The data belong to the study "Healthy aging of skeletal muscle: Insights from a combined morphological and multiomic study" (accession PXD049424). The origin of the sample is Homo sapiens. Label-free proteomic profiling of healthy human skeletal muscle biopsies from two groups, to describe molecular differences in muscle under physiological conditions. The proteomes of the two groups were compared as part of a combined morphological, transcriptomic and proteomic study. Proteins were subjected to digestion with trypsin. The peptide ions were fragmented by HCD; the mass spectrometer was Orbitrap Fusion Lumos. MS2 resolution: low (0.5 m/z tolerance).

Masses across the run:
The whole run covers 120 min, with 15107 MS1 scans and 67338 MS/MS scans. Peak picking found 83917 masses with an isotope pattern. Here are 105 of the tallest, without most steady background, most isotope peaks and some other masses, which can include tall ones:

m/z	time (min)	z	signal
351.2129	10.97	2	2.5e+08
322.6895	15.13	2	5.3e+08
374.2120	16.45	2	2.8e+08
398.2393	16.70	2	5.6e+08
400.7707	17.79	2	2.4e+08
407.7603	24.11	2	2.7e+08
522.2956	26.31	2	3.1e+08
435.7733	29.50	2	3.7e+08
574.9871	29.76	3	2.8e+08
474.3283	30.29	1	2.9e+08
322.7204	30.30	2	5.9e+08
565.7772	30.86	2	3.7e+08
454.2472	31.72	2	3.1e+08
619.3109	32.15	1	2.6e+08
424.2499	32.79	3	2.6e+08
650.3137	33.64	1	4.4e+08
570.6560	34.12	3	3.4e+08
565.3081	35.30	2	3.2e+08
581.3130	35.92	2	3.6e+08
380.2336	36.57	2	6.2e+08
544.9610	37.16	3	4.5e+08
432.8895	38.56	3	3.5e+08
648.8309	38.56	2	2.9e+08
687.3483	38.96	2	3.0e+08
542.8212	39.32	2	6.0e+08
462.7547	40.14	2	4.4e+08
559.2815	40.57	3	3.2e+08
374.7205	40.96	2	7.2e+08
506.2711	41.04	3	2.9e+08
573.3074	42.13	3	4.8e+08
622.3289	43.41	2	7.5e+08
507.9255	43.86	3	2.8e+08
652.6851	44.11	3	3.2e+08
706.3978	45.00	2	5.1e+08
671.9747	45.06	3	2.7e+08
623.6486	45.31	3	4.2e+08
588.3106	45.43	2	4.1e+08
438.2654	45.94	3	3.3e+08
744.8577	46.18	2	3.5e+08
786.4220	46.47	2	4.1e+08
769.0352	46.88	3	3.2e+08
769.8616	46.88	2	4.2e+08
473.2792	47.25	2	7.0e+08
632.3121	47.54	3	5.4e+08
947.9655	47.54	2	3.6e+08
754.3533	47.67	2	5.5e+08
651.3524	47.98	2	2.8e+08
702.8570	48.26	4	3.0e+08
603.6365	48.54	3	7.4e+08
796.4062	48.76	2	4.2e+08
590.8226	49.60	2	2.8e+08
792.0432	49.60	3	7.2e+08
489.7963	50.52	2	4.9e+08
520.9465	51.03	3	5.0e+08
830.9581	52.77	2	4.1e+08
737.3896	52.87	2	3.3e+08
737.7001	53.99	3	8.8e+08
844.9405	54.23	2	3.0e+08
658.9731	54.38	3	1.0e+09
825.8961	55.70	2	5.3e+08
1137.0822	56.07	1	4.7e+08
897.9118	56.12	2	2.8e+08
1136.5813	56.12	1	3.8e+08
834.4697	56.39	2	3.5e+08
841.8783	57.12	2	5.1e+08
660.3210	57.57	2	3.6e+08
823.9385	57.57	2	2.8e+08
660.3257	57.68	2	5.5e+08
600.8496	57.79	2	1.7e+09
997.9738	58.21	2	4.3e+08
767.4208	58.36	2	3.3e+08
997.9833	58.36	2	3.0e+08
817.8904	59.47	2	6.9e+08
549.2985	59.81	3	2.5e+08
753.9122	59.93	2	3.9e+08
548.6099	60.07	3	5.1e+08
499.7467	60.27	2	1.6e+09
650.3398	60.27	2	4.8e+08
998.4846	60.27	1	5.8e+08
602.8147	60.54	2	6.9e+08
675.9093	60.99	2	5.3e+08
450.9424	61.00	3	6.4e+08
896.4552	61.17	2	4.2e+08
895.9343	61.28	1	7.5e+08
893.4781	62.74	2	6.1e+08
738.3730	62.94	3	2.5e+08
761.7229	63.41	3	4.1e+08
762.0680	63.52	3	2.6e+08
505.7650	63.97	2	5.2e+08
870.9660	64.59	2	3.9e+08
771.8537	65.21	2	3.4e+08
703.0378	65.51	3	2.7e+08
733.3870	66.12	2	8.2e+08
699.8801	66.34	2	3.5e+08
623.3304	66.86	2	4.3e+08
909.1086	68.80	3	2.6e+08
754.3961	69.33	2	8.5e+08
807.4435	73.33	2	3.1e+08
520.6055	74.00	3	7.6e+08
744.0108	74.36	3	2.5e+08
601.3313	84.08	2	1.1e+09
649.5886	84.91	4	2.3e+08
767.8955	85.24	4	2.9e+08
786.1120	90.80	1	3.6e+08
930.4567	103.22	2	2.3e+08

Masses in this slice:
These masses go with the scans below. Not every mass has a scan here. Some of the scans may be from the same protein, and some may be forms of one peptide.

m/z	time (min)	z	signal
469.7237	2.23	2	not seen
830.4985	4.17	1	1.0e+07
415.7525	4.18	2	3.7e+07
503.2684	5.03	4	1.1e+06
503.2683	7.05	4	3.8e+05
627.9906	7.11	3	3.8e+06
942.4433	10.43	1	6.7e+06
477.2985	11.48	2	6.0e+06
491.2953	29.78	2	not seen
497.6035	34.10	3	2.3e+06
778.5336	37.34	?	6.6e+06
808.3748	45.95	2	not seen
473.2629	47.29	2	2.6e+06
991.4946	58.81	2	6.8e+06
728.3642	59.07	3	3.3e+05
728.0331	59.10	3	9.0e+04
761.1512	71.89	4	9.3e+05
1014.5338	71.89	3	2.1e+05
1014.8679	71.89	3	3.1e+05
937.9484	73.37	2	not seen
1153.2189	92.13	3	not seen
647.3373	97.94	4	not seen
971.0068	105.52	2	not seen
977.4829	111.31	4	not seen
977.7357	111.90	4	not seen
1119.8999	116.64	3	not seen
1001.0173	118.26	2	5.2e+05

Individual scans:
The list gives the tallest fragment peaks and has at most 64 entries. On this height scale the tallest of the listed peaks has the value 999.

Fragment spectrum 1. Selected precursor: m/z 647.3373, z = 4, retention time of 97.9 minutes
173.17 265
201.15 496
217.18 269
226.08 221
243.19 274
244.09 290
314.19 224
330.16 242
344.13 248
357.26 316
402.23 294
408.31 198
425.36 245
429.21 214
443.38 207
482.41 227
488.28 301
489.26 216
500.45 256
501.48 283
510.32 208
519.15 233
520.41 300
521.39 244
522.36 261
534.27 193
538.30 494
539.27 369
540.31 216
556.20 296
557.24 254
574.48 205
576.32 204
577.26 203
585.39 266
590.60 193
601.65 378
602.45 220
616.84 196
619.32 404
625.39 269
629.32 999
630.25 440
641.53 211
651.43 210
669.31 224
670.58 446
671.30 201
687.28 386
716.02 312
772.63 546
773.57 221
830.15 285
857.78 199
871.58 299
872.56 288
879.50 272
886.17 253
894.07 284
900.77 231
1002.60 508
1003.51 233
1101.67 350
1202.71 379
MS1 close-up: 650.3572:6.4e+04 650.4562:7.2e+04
Peptide call: QNLSIMIQDLDITVMVFHHFGK
How sure: secure, 99%
Protein: Carnitine O-acetyltransferase (CRAT, P43155)
Peak identities:
m/z 226.08: b2-NH3+
m/z 243.19: b2+
m/z 425.36: b4-H2O+
m/z 443.38: b4+
m/z 488.28: y4+
m/z 538.30: b5-H2O+
m/z 556.20: b5+
m/z 625.39: y5+
m/z 687.28: b6+
m/z 716.02: y12++
m/z 772.63: y13++ or y6+
m/z 830.15: y14++
m/z 871.58: y7+
m/z 894.07: y15++
m/z 1002.60: y8+
m/z 1003.51: y8+ isotope
m/z 1101.67: y9+
m/z 1202.71: y10+

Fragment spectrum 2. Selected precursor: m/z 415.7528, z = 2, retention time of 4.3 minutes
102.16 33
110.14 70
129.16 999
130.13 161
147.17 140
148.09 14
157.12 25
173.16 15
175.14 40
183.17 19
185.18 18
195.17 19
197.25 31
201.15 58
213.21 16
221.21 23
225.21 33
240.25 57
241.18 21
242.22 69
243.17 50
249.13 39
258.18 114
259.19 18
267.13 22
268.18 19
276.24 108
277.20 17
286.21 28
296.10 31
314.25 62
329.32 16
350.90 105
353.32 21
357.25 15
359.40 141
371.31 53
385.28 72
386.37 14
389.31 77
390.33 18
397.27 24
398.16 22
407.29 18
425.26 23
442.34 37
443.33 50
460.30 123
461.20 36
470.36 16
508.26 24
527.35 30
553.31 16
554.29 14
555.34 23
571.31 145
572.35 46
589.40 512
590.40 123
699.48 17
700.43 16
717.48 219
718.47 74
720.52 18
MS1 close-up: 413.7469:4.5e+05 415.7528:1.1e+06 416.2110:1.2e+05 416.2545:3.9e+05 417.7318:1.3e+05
Peptide call: LKEALEK
How sure: probable, 90%
Protein: Myosin-7 (MYH7, P12883) (or a close relative)
Peak identities:
m/z 129.16: y1-H2O+
m/z 147.17: y1+
m/z 225.21: b2-NH3+
m/z 242.22: b2+
m/z 258.18: y2-H2O+
m/z 276.24: y2+
m/z 353.32: b3-H2O+
m/z 359.40: y6++
m/z 389.31: y3+
m/z 390.33: y3+ isotope
m/z 425.26: b4-NH3+
m/z 443.33: y4-NH3+
m/z 460.30: y4+
m/z 461.20: y4+ isotope
m/z 555.34: b5+
m/z 571.31: y5-H2O+
m/z 589.40: y5+
m/z 590.40: y5+ isotope
m/z 717.48: y6+
m/z 718.47: y6+ isotope

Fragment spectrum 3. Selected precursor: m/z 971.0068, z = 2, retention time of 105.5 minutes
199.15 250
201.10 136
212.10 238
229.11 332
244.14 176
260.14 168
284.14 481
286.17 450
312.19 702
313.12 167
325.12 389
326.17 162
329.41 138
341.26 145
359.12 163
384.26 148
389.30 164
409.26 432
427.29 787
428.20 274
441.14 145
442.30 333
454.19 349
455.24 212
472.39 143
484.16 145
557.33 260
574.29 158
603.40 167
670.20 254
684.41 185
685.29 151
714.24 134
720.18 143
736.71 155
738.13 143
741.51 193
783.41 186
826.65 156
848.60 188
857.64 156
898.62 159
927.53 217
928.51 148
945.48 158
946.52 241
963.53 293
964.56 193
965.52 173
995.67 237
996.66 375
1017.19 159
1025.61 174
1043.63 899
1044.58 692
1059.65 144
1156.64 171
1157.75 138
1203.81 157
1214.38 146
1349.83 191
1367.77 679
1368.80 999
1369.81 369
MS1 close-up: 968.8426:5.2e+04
Peptide call: [Formyl]-LGLDFPNLPYLIDGTHK
How sure: probable, 90%
Protein: Glutathione S-transferase Mu 2 (GSTM2, P28161)
Peak identities:
m/z 199.15: b2+
m/z 284.14: y2+ or a3+
m/z 312.19: b3+
m/z 409.26: b4-H2O+
m/z 427.29: b4+
m/z 428.20: b4+ isotope
m/z 442.30: y4+
m/z 557.33: y5+
m/z 574.29: b5+
m/z 684.41: y12++
m/z 783.41: y7+
m/z 946.52: y8+
m/z 995.67: b9+
m/z 1025.61: y9-H2O+
m/z 1043.63: y9+
m/z 1044.58: y9+ isotope
m/z 1156.64: y10+
m/z 1157.75: y10+ isotope
m/z 1367.77: y12+

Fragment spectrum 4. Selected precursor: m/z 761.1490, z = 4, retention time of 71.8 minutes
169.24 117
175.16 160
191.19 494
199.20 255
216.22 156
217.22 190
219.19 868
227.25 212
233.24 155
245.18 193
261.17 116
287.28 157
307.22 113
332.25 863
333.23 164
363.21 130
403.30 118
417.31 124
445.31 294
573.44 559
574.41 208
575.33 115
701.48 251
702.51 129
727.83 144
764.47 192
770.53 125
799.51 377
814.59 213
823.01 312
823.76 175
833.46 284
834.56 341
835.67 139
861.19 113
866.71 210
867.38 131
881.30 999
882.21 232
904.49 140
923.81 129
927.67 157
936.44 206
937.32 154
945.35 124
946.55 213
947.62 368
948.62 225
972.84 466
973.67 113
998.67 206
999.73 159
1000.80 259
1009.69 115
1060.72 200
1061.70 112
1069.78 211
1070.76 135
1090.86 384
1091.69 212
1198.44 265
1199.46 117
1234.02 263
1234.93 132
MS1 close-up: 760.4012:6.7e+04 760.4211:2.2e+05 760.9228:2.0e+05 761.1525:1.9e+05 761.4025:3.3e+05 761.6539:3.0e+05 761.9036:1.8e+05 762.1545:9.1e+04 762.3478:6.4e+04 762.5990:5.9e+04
Peptide call: AFLLMASQYQQPHENDVAALLKPISEK
How sure: secure, 99%
Protein: Adenylyl cyclase-associated protein 2 (CAP2, P40123)
Peak identities:
m/z 191.19: a2+
m/z 219.19: b2+
m/z 287.28: y5++
m/z 332.25: b3+
m/z 363.21: y3+
m/z 417.31: a4+
m/z 445.31: b4+
m/z 573.44: y5+
m/z 574.41: y5+ isotope
m/z 701.48: y6+
m/z 702.51: y6+ isotope
m/z 799.51: y21+++
m/z 814.59: y7+
m/z 823.01: b14++
m/z 834.56: a8+
m/z 881.30: y16++
m/z 904.49: y24+++
m/z 927.67: y8+
m/z 945.35: y17++
m/z 998.67: y9+
m/z 999.73: y9+ isotope
m/z 1069.78: y10+
m/z 1070.76: y10+ isotope
m/z 1090.86: y19++
m/z 1198.44: y21++
m/z 1234.02: y22++

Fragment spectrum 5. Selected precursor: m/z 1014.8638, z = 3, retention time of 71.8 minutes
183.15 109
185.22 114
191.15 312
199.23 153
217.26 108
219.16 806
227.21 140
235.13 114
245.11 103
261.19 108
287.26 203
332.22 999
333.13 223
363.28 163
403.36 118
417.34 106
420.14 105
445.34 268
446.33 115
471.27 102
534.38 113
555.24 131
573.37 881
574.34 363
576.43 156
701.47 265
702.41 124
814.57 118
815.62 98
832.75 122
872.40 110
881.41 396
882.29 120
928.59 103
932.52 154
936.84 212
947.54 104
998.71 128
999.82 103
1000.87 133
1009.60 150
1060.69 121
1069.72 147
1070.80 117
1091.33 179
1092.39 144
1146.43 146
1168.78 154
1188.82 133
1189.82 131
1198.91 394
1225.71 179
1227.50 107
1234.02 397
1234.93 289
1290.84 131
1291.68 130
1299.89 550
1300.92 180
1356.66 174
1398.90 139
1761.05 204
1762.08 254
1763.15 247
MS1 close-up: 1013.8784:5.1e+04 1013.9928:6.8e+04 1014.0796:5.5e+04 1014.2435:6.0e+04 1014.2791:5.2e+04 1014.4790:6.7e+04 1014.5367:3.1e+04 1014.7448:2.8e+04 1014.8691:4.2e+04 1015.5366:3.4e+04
Compared with scan 4, the neutral mass is about 1.00 Da heavier. The peaks in common include that scan's y6+, y7+, y9+, y10+, y16++, y19++, y21++ and y22++.
Peptide call: AFLLMASQYQQPHEN[Deamidated]DVAALLKPISEK
How sure: probable, 85%
Protein: Adenylyl cyclase-associated protein 2 (CAP2, P40123)
Peak identities:
m/z 191.15: a2+
m/z 219.16: b2+
m/z 287.26: y5++
m/z 332.22: b3+
m/z 363.28: y3+
m/z 417.34: a4+
m/z 445.34: b4+
m/z 573.37: y5+
m/z 574.34: y5+ isotope
m/z 576.43: b5+
m/z 701.47: y6+
m/z 702.41: y6+ isotope
m/z 814.57: y7+
m/z 881.41: y16++
m/z 998.71: y9+
m/z 999.82: y9+ isotope
m/z 1009.60: y18++
m/z 1069.72: y10+
m/z 1070.80: y10+ isotope
m/z 1091.33: y19++
m/z 1168.78: y11+
m/z 1198.91: y21++
m/z 1234.02: y22++
m/z 1290.84: y23-H2O++
m/z 1299.89: y23++
m/z 1356.66: y24++
m/z 1398.90: y13+
m/z 1762.08: y16+
m/z 1763.15: y16+ isotope

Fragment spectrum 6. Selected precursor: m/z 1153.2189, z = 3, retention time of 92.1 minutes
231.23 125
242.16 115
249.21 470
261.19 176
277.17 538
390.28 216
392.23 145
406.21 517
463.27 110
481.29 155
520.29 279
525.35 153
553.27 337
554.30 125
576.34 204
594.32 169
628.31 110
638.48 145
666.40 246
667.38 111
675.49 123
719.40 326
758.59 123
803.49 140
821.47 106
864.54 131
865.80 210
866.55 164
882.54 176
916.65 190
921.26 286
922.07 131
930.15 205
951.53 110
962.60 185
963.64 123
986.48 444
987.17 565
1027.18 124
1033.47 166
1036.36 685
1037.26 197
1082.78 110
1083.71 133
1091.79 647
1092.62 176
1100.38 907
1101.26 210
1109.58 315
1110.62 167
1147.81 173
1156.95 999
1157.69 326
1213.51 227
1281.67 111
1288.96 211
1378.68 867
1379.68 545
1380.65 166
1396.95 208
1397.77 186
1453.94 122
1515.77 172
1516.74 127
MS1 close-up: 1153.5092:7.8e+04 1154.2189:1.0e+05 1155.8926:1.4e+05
Peptide call: YLEFISEC[Trioxidation]IIQVLQSKHPGDFGADAQGAMNK
How sure: probable, 90%
Protein: Myoglobin (MB, P02144)
Peak identities:
m/z 249.21: a2+
m/z 261.19: y2+
m/z 277.17: b2+
m/z 392.23: y3+
m/z 406.21: b3+
m/z 463.27: y4+
m/z 520.29: y5+
m/z 525.35: a4+
m/z 553.27: b4+
m/z 554.30: b4+ isotope
m/z 666.40: b5+
m/z 667.38: b5+ isotope
m/z 719.40: y7+
m/z 758.59: y15++
m/z 864.54: b7-H2O+ or b14++
m/z 865.80: y17++
m/z 882.54: b7+
m/z 930.15: y18++
m/z 962.60: y10+
m/z 963.64: y10+ isotope
m/z 986.48: y19++
m/z 1027.18: y20-H2O++
m/z 1033.47: b8+
m/z 1036.36: y20++
m/z 1100.38: y21++
m/z 1109.58: y11+
m/z 1110.62: y11+ isotope
m/z 1156.95: y22++
m/z 1213.51: y23++
m/z 1281.67: y13+
m/z 1288.96: y24++
m/z 1378.68: y14+
m/z 1379.68: y14+ isotope
m/z 1396.95: y26++ or b25-H2O++
m/z 1515.77: y15+
m/z 1516.74: y15+ isotope

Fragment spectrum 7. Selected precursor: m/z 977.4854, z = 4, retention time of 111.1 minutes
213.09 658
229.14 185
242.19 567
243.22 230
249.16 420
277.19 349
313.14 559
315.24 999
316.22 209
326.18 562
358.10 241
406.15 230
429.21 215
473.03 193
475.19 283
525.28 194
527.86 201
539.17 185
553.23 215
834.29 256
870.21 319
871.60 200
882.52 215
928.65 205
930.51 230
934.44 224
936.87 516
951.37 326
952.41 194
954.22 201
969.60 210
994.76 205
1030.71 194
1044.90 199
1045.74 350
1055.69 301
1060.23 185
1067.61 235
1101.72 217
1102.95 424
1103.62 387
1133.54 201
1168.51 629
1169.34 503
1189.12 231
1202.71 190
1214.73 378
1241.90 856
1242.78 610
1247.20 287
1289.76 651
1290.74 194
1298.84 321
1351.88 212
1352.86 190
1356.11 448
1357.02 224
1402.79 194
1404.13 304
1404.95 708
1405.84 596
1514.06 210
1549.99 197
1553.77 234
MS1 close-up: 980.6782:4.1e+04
Peptide call: LQAIEDLVSMPDIFMDTSYAIAMHFHLSTSQVPAK
How sure: secure, 99%
Protein: Carnitine O-acetyltransferase (CRAT, P43155)
Peak identities:
m/z 242.19: b2+
m/z 313.14: b3+
m/z 315.24: y3+
m/z 834.29: y15++
m/z 882.52: b8+
m/z 930.51: y9+
m/z 936.87: y25+++
m/z 951.37: y17++
m/z 969.60: b9+
m/z 994.76: y18++
m/z 1044.90: y19++
m/z 1060.23: b28+++
m/z 1067.61: y10+
m/z 1102.95: y20++
m/z 1168.51: y21++ or b21-H2O++
m/z 1214.73: y11+
m/z 1241.90: y22++
m/z 1351.88: y12+
m/z 1352.86: y12+ isotope
m/z 1356.11: y24++
m/z 1404.13: y25++
m/z 1553.77: y14+

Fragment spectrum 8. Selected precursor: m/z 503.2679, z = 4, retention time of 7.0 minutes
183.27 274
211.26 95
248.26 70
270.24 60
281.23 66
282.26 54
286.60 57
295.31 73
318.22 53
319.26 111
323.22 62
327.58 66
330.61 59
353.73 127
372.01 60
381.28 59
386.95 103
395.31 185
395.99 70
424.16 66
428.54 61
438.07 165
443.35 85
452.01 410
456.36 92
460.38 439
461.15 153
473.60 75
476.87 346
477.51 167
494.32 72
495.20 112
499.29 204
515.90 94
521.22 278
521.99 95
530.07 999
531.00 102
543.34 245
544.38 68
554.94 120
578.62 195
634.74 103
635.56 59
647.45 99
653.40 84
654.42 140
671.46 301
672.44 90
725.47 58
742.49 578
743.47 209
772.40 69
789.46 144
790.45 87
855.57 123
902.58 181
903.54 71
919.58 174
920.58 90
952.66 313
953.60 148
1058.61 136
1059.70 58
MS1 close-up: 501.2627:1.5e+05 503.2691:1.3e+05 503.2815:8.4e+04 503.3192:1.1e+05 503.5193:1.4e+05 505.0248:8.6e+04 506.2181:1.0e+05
Peptide call: no confident match

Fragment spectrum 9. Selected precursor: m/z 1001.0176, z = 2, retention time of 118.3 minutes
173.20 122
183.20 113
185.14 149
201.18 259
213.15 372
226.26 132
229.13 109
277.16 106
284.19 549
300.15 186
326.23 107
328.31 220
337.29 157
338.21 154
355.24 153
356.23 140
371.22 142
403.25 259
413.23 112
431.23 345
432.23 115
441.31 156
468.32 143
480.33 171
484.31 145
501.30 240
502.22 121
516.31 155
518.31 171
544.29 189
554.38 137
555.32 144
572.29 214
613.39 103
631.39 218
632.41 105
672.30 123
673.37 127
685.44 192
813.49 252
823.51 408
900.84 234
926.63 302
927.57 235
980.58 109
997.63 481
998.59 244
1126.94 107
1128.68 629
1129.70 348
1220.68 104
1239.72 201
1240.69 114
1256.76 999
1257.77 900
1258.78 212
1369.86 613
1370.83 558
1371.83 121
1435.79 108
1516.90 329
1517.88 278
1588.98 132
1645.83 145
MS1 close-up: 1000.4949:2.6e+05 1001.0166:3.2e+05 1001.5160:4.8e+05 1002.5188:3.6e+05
Peptide call: LSPDAFIQMALQLAYYR as its M+1 isotope
How sure: favoured, 70%
Also possible: LSPDAFIQ[Deamidated]MALQLAYYR (outside chance, 15%)
A deamidated peptide is hard to tell from a heavier isotope of the unmodified one.
Protein: Carnitine O-acetyltransferase (CRAT, P43155)
Peak identities, assuming the first:
m/z 173.20: a2+
m/z 183.20: b2-H2O+
m/z 201.18: b2+
m/z 338.21: y2+
m/z 413.23: b4+
m/z 484.31: b5+
m/z 501.30: y3+
m/z 554.38: y4-H2O+
m/z 555.32: y4-NH3+
m/z 572.29: y4+
m/z 613.39: b6-H2O+
m/z 631.39: b6+
m/z 632.41: b6+ isotope
m/z 685.44: y5+
m/z 813.49: y6+
m/z 926.63: y7+
m/z 980.58: y8-NH3+
m/z 997.63: y8+
m/z 998.59: y8+ isotope
m/z 1128.68: y9+
m/z 1129.70: y9+ isotope
m/z 1239.72: y10-NH3+
m/z 1240.69: y10-NH3+ isotope
m/z 1256.76: y10+
m/z 1257.77: y10+ isotope
m/z 1369.86: y11+
m/z 1370.83: y11+ isotope
m/z 1516.90: y12+
m/z 1517.88: y12+ isotope
m/z 1645.83: b15-NH3+

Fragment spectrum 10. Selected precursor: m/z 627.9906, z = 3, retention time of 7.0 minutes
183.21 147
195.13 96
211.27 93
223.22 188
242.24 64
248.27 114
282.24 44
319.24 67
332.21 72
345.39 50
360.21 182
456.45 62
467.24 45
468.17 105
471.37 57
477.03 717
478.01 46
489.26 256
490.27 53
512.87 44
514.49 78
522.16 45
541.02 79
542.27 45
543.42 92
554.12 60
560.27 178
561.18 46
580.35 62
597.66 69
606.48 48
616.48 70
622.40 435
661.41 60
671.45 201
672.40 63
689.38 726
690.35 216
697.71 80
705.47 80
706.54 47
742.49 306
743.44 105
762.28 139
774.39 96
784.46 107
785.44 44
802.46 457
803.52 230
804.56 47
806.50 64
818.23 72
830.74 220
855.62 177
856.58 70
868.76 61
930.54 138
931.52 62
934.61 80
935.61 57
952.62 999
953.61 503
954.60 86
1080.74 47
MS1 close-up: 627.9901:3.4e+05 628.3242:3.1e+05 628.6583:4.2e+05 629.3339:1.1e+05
Peptide call: [Formyl]-GHHEAEIKPLAQSHATK
How sure: uncertain, 45%
Also possible: [Formyl]-GHHEAELKPLAQSHATK (uncertain, 45%)
The I/L forms fit the peaks equally well.
Protein: Myoglobin (MB, P02144)
Peak identities, assuming the first:
m/z 195.13: a2+
m/z 223.22: b2+
m/z 248.27: y2+
m/z 319.24: y3+
m/z 332.21: a3+
m/z 345.39: b6++
m/z 360.21: b3+
m/z 456.45: y4+
m/z 471.37: b4-H2O+
m/z 477.03: y9++
m/z 489.26: b4+
m/z 490.27: b4+ isotope
m/z 514.49: b9++
m/z 541.02: y10++
m/z 543.42: y5+
m/z 560.27: b5+
m/z 561.18: b5+ isotope
m/z 606.48: b11++
m/z 622.40: p-H2O+++
m/z 671.45: y6+
m/z 672.40: y6+ isotope
m/z 689.38: b6+
m/z 690.35: b6+ isotope
m/z 697.71: y13++
m/z 742.49: y7+
m/z 743.44: y7+ isotope
m/z 762.28: y14++
m/z 784.46: b7-H2O+
m/z 785.44: b7-H2O+ isotope
m/z 802.46: b7+
m/z 803.52: b7+ isotope
m/z 818.23: b15++
m/z 830.74: y15++
m/z 855.62: y8+
m/z 856.58: y8+ isotope
m/z 868.76: b16++
m/z 930.54: b8+
m/z 931.52: b8+ isotope
m/z 934.61: y9-H2O+
m/z 952.62: y9+
m/z 953.61: y9+ isotope
m/z 1080.74: y10+

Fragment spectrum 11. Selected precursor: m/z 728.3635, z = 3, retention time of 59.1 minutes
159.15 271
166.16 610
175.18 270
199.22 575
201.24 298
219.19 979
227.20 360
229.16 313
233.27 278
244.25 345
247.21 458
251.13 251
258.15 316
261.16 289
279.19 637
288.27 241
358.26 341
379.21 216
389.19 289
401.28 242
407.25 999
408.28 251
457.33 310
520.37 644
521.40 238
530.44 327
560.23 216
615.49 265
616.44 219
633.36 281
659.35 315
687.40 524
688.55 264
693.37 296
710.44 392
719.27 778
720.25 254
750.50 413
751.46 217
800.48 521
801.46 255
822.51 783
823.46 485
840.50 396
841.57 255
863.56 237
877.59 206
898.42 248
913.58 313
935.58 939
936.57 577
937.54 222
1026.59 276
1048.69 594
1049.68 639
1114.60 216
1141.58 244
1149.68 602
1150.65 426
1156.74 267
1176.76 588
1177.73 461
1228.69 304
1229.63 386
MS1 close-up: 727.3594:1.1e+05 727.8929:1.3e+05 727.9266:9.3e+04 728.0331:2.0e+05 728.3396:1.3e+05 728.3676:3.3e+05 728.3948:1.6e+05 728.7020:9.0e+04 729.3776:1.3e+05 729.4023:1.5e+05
Peptide call: RMEAQALLQDYISTQSAKE as its M+1 isotope
How sure: uncertain, 45%
Protein: Isoform 2 of Alanyl-tRNA editing protein Aarsd1 (AARSD1, Q9BTE6-2) (or a close relative), if the peptide is right
Peak identities:
m/z 288.27: b2+
m/z 389.19: a3+
m/z 457.33: b8++
m/z 687.40: b6+
m/z 688.55: b6+ isotope
m/z 750.50: y7+
m/z 751.46: y7+ isotope
m/z 800.48: b7+
m/z 801.46: b7+ isotope
m/z 863.56: y8+
m/z 913.58: b8+
m/z 1026.59: y9+
m/z 1141.58: y10+
m/z 1156.74: b10+

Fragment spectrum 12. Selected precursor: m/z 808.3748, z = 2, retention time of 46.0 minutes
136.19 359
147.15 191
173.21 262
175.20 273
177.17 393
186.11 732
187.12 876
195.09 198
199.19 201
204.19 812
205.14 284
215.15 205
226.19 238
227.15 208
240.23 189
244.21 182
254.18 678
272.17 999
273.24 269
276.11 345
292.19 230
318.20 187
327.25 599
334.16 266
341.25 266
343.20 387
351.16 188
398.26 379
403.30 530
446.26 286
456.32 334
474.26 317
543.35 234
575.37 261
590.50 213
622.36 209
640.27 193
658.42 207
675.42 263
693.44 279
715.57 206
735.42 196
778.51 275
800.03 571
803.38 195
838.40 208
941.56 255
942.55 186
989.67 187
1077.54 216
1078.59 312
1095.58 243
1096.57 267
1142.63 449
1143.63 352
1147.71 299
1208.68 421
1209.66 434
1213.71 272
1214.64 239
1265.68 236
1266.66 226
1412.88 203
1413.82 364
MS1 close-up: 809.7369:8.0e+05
Peptide call: [Formyl]-KDMASNYKELGFQG
How sure: favoured, 65%
Also possible: K[Formyl]DMASNYKELGFQG (outside chance, 20%)
The doubt is over which residue is modified.
Protein: Myoglobin (MB, P02144)
Peak identities, assuming the first:
m/z 136.19: imm. Y
m/z 186.11: y2-H2O+
m/z 187.12: y2-NH3+
m/z 204.19: y2+
m/z 244.21: a2+
m/z 254.18: b2-H2O+
m/z 272.17: b2+
m/z 334.16: y3-NH3+
m/z 351.16: y3+
m/z 403.30: b3+
m/z 446.26: a4+
m/z 456.32: b4-H2O+
m/z 474.26: b4+
m/z 543.35: b5-H2O+
m/z 658.42: b6-NH3+
m/z 675.42: b6+
m/z 778.51: y7+
m/z 838.40: b7+
m/z 941.56: y8+
m/z 942.55: y8+ isotope
m/z 1077.54: b9-H2O+
m/z 1095.58: b9+
m/z 1142.63: y10+
m/z 1143.63: y10+ isotope
m/z 1208.68: b10+
m/z 1213.71: y11+
m/z 1214.64: y11+ isotope
m/z 1265.68: b11+
m/z 1266.66: b11+ isotope
m/z 1412.88: b12+

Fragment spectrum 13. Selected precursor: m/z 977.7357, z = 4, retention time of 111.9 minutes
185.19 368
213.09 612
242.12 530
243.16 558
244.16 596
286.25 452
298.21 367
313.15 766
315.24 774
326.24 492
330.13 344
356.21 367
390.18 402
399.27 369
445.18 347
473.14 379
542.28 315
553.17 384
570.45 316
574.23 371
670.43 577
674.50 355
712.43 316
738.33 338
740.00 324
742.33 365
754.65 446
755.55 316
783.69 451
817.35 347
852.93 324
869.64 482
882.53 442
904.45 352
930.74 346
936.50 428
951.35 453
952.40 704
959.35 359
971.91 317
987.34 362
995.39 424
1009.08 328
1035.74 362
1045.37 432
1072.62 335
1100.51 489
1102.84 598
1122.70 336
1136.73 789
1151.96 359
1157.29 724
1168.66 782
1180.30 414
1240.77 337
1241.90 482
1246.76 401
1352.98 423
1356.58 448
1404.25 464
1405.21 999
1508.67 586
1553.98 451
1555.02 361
Peptide call: LQAIEDLVSMPDIFMDTSYAIAMHFHLSTSQVPAK as its M+1 isotope
How sure: favoured, 70%
Protein: Carnitine O-acetyltransferase (CRAT, P43155), if the peptide is right
Peak identities:
m/z 242.12: b2+
m/z 313.15: b3+
m/z 315.24: y3+
m/z 542.28: y5+
m/z 670.43: b6+
m/z 817.35: y8+
m/z 882.53: b8+
m/z 904.45: y24+++
m/z 930.74: y9+
m/z 951.35: y17++
m/z 1045.37: y19++
m/z 1100.51: b10+
m/z 1102.84: y20++
m/z 1241.90: y22++
m/z 1404.25: y25++
m/z 1553.98: y14+
m/z 1555.02: y14+ isotope

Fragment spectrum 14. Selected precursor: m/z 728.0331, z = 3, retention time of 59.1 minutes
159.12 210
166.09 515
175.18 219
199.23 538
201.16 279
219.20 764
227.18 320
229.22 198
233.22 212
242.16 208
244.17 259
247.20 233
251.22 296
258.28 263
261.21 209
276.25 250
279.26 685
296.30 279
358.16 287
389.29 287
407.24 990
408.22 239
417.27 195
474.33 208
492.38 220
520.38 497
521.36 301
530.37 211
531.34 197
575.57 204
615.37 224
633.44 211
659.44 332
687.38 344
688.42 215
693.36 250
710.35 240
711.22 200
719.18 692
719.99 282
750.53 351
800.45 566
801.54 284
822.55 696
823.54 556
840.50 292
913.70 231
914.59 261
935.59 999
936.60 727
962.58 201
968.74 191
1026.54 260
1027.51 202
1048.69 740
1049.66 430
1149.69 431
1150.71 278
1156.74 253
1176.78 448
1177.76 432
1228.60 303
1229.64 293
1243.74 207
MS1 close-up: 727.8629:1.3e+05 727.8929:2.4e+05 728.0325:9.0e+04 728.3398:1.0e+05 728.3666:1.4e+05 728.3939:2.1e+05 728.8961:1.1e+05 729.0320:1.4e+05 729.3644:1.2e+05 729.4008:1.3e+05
Peptide call: RMEAQALLQDYISTQSAKE
How sure: probable, 90%
Protein: Isoform 2 of Alanyl-tRNA editing protein Aarsd1 (AARSD1, Q9BTE6-2) (or a close relative)
Peak identities:
m/z 258.28: y2-H2O+
m/z 276.25: y2+
m/z 389.29: a3+
m/z 417.27: b3+
m/z 687.38: b6+
m/z 750.53: y7+
m/z 800.45: b7+
m/z 801.54: b7+ isotope
m/z 913.70: b8+
m/z 1026.54: y9+
m/z 1027.51: y9+ isotope
m/z 1156.74: b10+

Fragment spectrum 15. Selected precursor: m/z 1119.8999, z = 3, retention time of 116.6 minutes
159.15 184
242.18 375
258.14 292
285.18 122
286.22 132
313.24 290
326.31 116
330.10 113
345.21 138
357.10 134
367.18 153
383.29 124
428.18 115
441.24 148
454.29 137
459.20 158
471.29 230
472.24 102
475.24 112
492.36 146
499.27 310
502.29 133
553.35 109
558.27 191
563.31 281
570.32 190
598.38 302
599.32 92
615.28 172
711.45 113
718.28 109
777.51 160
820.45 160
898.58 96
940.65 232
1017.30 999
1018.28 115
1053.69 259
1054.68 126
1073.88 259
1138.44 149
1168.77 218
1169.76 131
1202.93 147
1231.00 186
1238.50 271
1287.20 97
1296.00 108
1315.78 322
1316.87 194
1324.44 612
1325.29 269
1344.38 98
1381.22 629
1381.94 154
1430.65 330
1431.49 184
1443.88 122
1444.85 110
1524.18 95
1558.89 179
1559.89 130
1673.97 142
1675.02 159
Peptide call: AGLAWVLGDAEELPFDDDKFDIYTIAFGIR
How sure: secure, 99%
Protein: 2-methoxy-6-polyprenyl-1,4-benzoquinol methylase, mitochondrial (COQ5, Q5HYK3)
Peak identities:
m/z 159.15: imm. W
m/z 242.18: b3+
m/z 313.24: b4+
m/z 345.21: y3+
m/z 492.36: y4+
m/z 499.27: b5+
m/z 563.31: y5+
m/z 598.38: b6+
m/z 599.32: b6+ isotope
m/z 711.45: b7+
m/z 777.51: y7+
m/z 940.65: y8+
m/z 1017.30: y17++
m/z 1053.69: y9+
m/z 1054.68: y9+ isotope
m/z 1073.88: y18++
m/z 1138.44: y19++
m/z 1168.77: y10+
m/z 1169.76: y10+ isotope
m/z 1202.93: y20++
m/z 1238.50: y21++
m/z 1296.00: y22++
m/z 1315.78: y11+
m/z 1316.87: y11+ isotope
m/z 1324.44: y23++
m/z 1430.65: y25++
m/z 1443.88: y12+
m/z 1444.85: y12+ isotope
m/z 1558.89: y13+
m/z 1559.89: y13+ isotope
m/z 1673.97: y14+
m/z 1675.02: y14+ isotope

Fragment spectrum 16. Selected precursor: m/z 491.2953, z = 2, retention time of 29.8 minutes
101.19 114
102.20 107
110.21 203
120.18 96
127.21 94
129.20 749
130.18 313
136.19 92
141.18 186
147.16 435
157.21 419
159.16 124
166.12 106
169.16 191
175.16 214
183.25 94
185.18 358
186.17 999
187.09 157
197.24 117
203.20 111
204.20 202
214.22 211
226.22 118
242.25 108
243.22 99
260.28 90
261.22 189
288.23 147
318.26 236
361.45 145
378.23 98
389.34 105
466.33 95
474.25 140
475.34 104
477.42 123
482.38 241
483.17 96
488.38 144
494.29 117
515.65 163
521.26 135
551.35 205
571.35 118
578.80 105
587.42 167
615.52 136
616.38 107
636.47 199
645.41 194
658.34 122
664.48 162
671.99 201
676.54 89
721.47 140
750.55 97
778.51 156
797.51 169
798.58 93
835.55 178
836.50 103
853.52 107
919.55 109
Peptide call: [Formyl]-RPIVGLGGGK
How sure: probable, 90%
Protein: Four and a half LIM domains protein 3 (FHL3, Q13643)
Peak identities:
m/z 129.20: y1-H2O+
m/z 147.16: y1+
m/z 157.21: a1+
m/z 185.18: b1+
m/z 186.17: y2-H2O+
m/z 204.20: y2+
m/z 261.22: y3+
m/z 318.26: y4+
m/z 378.23: b3-NH3+
m/z 466.33: a4+
m/z 477.42: b4-NH3+
m/z 482.38: p-H2O++
m/z 488.38: y6+
m/z 494.29: b4+
m/z 551.35: b5+
m/z 587.42: y7+
m/z 664.48: b6+
m/z 721.47: b7+
m/z 778.51: b8+
m/z 797.51: y9+
m/z 798.58: y9+ isotope
m/z 835.55: b9+
m/z 836.50: b9+ isotope

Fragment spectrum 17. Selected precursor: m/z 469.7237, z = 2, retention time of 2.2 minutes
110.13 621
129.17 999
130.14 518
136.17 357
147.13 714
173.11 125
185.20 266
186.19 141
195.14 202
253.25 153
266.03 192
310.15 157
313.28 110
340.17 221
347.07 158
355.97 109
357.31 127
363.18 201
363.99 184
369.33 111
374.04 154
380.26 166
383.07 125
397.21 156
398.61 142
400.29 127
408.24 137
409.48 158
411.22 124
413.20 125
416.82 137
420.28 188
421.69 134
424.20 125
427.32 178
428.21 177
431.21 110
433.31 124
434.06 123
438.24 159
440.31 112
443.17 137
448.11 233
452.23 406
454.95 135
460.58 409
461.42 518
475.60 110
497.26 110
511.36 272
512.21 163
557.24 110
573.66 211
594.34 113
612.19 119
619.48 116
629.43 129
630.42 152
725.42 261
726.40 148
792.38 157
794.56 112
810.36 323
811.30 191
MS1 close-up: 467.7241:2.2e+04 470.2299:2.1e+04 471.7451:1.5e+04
Peptide call: KD[Dehydrated]MASNYK
How sure: probable, 85%
Protein: Myoglobin (MB, P02144)
Peak identities:
m/z 129.17: y1-H2O+
m/z 136.17: imm. Y
m/z 147.13: y1+
m/z 310.15: y2+
m/z 340.17: b3-NH3+
m/z 357.31: b3+ or y6++
m/z 411.22: b4-NH3+
m/z 424.20: y3+
m/z 460.58: p-H2O++
m/z 497.26: b5-H2O+
m/z 511.36: y4+
m/z 612.19: b6-NH3+
m/z 629.43: b6+
m/z 792.38: b7+
m/z 810.36: y7+
m/z 811.30: y7+ isotope

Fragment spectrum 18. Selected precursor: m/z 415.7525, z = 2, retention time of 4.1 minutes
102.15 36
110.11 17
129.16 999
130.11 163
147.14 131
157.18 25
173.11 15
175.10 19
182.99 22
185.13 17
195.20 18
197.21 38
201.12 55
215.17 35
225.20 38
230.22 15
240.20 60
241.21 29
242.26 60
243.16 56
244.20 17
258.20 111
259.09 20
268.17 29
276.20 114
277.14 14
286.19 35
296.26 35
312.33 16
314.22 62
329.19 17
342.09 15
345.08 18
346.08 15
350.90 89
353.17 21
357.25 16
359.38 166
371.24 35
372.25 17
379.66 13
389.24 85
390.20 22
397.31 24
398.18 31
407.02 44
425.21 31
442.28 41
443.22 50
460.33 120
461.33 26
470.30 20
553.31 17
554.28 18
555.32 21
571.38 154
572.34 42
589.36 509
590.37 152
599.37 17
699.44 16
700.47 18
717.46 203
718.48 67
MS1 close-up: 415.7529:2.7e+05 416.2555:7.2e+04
The same precursor as scan 2 and at about the same time. Shared peaks include scan 2's b5+, y1+, y2+, y3+, y4+, y5+, y6+ and y6++.
Peptide call: LKEALEK
How sure: probable, 90%
Protein: Myosin-7 (MYH7, P12883) (or a close relative)
Peak identities:
m/z 129.16: y1-H2O+
m/z 147.14: y1+
m/z 225.20: b2-NH3+
m/z 242.26: b2+
m/z 258.20: y2-H2O+
m/z 276.20: y2+
m/z 353.17: b3-H2O+
m/z 359.38: y6++
m/z 389.24: y3+
m/z 390.20: y3+ isotope
m/z 425.21: b4-NH3+
m/z 443.22: y4-NH3+
m/z 460.33: y4+
m/z 461.33: y4+ isotope
m/z 555.32: b5+
m/z 571.38: y5-H2O+
m/z 589.36: y5+
m/z 590.37: y5+ isotope
m/z 717.46: y6+
m/z 718.48: y6+ isotope

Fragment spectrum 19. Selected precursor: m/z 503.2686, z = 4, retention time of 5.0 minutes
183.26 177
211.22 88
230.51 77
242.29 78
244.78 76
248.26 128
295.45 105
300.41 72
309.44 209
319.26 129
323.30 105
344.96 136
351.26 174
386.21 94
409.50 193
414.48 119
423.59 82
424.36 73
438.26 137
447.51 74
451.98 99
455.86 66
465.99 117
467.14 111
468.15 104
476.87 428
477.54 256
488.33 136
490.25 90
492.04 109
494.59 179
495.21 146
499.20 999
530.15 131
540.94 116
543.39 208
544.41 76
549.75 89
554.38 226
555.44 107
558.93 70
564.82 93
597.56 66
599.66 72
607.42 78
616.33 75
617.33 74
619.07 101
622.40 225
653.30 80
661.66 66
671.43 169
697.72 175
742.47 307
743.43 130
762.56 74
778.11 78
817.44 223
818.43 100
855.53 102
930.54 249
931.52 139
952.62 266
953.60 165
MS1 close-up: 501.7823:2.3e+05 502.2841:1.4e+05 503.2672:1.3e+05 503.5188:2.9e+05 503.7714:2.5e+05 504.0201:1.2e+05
Peptide call: [Formyl]-KGHHEAEIKPLAQSHATK
How sure: uncertain, 45%
Also possible: [Formyl]-KGHHEAELKPLAQSHATK (uncertain, 45%)
The I/L forms fit the peaks equally well.
Protein: Myoglobin (MB, P02144)
Peak identities, assuming the first:
m/z 244.78: b4++
m/z 248.26: y2+
m/z 309.44: b5++
m/z 319.26: y3+
m/z 323.30: a3+
m/z 344.96: b6++
m/z 351.26: b3+
m/z 409.50: b7++
m/z 465.99: b8++
m/z 476.87: y9++
m/z 488.33: b4+
m/z 499.20: p-H2O++++
m/z 530.15: b9++
m/z 540.94: y10++
m/z 543.39: y5+
m/z 544.41: y5+ isotope
m/z 554.38: y15+++
m/z 597.56: y11++
m/z 619.07: y17+++
m/z 671.43: y6+
m/z 697.72: y13++
m/z 742.47: y7+
m/z 743.43: y7+ isotope
m/z 778.11: b14++
m/z 817.44: b7+
m/z 818.43: b7+ isotope
m/z 855.53: y8+
m/z 930.54: b8+
m/z 931.52: b8+ isotope
m/z 952.62: y9+
m/z 953.60: y9+ isotope

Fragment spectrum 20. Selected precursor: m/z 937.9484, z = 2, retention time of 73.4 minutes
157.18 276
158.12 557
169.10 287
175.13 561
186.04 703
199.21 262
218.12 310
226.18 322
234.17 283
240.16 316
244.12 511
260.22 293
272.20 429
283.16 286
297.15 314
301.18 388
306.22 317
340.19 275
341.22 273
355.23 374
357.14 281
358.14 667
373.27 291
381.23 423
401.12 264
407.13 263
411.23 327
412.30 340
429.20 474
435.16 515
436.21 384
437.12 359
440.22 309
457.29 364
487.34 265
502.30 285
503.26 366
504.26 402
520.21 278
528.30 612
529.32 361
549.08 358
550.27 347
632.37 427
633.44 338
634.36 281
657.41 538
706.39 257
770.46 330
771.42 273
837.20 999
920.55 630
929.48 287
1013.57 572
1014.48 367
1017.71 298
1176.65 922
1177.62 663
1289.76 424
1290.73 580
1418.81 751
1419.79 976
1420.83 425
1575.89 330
Peptide call: NADGVELYNEIEFYAK
How sure: secure, 99%
Protein: Isoform 2 of Alanyl-tRNA editing protein Aarsd1 (AARSD1, Q9BTE6-2) (or a close relative)
Peak identities:
m/z 158.12: a2+
m/z 169.10: b2-NH3+
m/z 186.04: b2+
m/z 218.12: y2+
m/z 283.16: b3-H2O+
m/z 301.18: b3+
m/z 340.19: b4-H2O+
m/z 358.14: b4+
m/z 381.23: y3+
m/z 440.22: b5-NH3+
m/z 457.29: b5+
m/z 528.30: y4+
m/z 657.41: y5+
m/z 770.46: y6+
m/z 1013.57: y8+
m/z 1014.48: y8+ isotope
m/z 1176.65: y9+
m/z 1177.62: y9+ isotope
m/z 1289.76: y10+
m/z 1418.81: y11+

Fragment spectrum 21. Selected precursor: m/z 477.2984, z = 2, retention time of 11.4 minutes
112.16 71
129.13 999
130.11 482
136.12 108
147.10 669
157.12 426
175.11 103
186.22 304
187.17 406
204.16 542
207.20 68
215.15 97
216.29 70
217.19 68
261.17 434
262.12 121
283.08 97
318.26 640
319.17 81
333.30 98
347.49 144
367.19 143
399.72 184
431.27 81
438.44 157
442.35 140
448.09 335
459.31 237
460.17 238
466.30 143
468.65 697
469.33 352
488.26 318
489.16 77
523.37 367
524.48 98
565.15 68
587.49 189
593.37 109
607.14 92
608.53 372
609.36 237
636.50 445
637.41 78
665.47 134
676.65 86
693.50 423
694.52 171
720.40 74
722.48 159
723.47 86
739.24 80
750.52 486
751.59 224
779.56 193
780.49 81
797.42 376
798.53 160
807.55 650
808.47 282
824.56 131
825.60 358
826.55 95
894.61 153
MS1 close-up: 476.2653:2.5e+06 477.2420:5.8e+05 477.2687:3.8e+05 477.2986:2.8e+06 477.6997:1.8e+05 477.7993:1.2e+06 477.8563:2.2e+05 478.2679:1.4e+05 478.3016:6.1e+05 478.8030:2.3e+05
Compared with scan 16, this peptide measures about 27.99 Da lighter. Shared peaks include that scan's y1+, y2+, y3+, y4+, y6+, y7+ and y9+. Shifted by that mass: that scan's b4+ to 466.30, b5+ to 523.37, b6+ to 636.50, b7+ to 693.50, b8+ to 750.52.
Peptide call: RPIVGLGGGK
How sure: secure, 99%
Protein: Four and a half LIM domains protein 3 (FHL3, Q13643)
Peak identities:
m/z 129.13: a1+
m/z 147.10: y1+
m/z 186.22: y2-H2O+
m/z 204.16: y2+
m/z 261.17: y3+
m/z 318.26: y4+
m/z 367.19: b3+
m/z 431.27: y5+
m/z 438.44: a4+
m/z 466.30: b4+
m/z 468.65: p-H2O++
m/z 488.26: y6+
m/z 489.16: y6+ isotope
m/z 523.37: b5+
m/z 524.48: b5+ isotope
m/z 587.49: y7+
m/z 636.50: b6+
m/z 637.41: b6+ isotope
m/z 665.47: a7+
m/z 693.50: b7+
m/z 694.52: b7+ isotope
m/z 722.48: a8+
m/z 750.52: b8+
m/z 751.59: b8+ isotope
m/z 797.42: y9+
m/z 798.53: y9+ isotope
m/z 807.55: b9+
m/z 808.47: b9+ isotope

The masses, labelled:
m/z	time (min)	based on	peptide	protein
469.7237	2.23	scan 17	KD[Dehydrated]MASNYK	MB
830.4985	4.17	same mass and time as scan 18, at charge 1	LKEALEK	MYH7 (or a close relative)
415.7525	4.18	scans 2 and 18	LKEALEK	MYH7 (or a close relative)
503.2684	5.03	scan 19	[Formyl]-KGHHEAEIKPLAQSHATK (I or L uncertain)	MB
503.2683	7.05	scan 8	unknown	-
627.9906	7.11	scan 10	[Formyl]-GHHEAEIKPLAQSHATK (I or L uncertain)	MB
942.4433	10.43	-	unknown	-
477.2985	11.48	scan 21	RPIVGLGGGK	FHL3
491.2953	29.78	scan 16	[Formyl]-RPIVGLGGGK	FHL3
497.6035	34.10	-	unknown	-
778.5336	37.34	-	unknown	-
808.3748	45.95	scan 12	[Formyl]-KDMASNYKELGFQG (site uncertain)	MB
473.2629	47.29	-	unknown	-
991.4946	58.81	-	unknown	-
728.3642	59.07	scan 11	RMEAQALLQDYISTQSAKE as its M+1 isotope (only a guess)	AARSD1 (or a close relative), if the peptide is right
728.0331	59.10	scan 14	RMEAQALLQDYISTQSAKE	AARSD1 (or a close relative)
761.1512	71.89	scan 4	AFLLMASQYQQPHENDVAALLKPISEK	CAP2
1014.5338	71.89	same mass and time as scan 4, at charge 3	AFLLMASQYQQPHENDVAALLKPISEK	CAP2
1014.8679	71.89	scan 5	AFLLMASQYQQPHEN[Deamidated]DVAALLKPISEK	CAP2
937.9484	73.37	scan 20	NADGVELYNEIEFYAK	AARSD1 (or a close relative)
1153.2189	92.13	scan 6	YLEFISEC[Trioxidation]IIQVLQSKHPGDFGADAQGAMNK	MB
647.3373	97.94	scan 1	QNLSIMIQDLDITVMVFHHFGK	CRAT
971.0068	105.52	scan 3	[Formyl]-LGLDFPNLPYLIDGTHK	GSTM2
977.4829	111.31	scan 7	LQAIEDLVSMPDIFMDTSYAIAMHFHLSTSQVPAK	CRAT
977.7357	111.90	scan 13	LQAIEDLVSMPDIFMDTSYAIAMHFHLSTSQVPAK as its M+1 isotope (uncertain)	CRAT, if the peptide is right
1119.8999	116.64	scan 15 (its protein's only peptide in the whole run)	AGLAWVLGDAEELPFDDDKFDIYTIAFGIR	COQ5 (rests on one peptide)
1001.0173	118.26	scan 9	LSPDAFIQMALQLAYYR as its M+1 isotope (uncertain)	CRAT

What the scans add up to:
- Scans 1, 7 and 9: 3 peptides of Carnitine O-acetyltransferase (CRAT, P43155). These scans cover residues 398-419, 427-443 and 525-559 of its 626 residues. Scan 13 may belong here too.
- Scans 6, 10, 12, 17 and 19: 5 peptides of Myoglobin (MB, P02144). These scans cover residues 80-97, 104-134 and 141-154 of its 154 residues.
- Scans 14 and 20: 2 peptides of Isoform 2 of Alanyl-tRNA editing protein Aarsd1 (AARSD1, Q9BTE6-2). These scans cover residues 26-41 and 507-525 of its 525 residues. Each could also come from a close relative. Scan 11 may belong here too.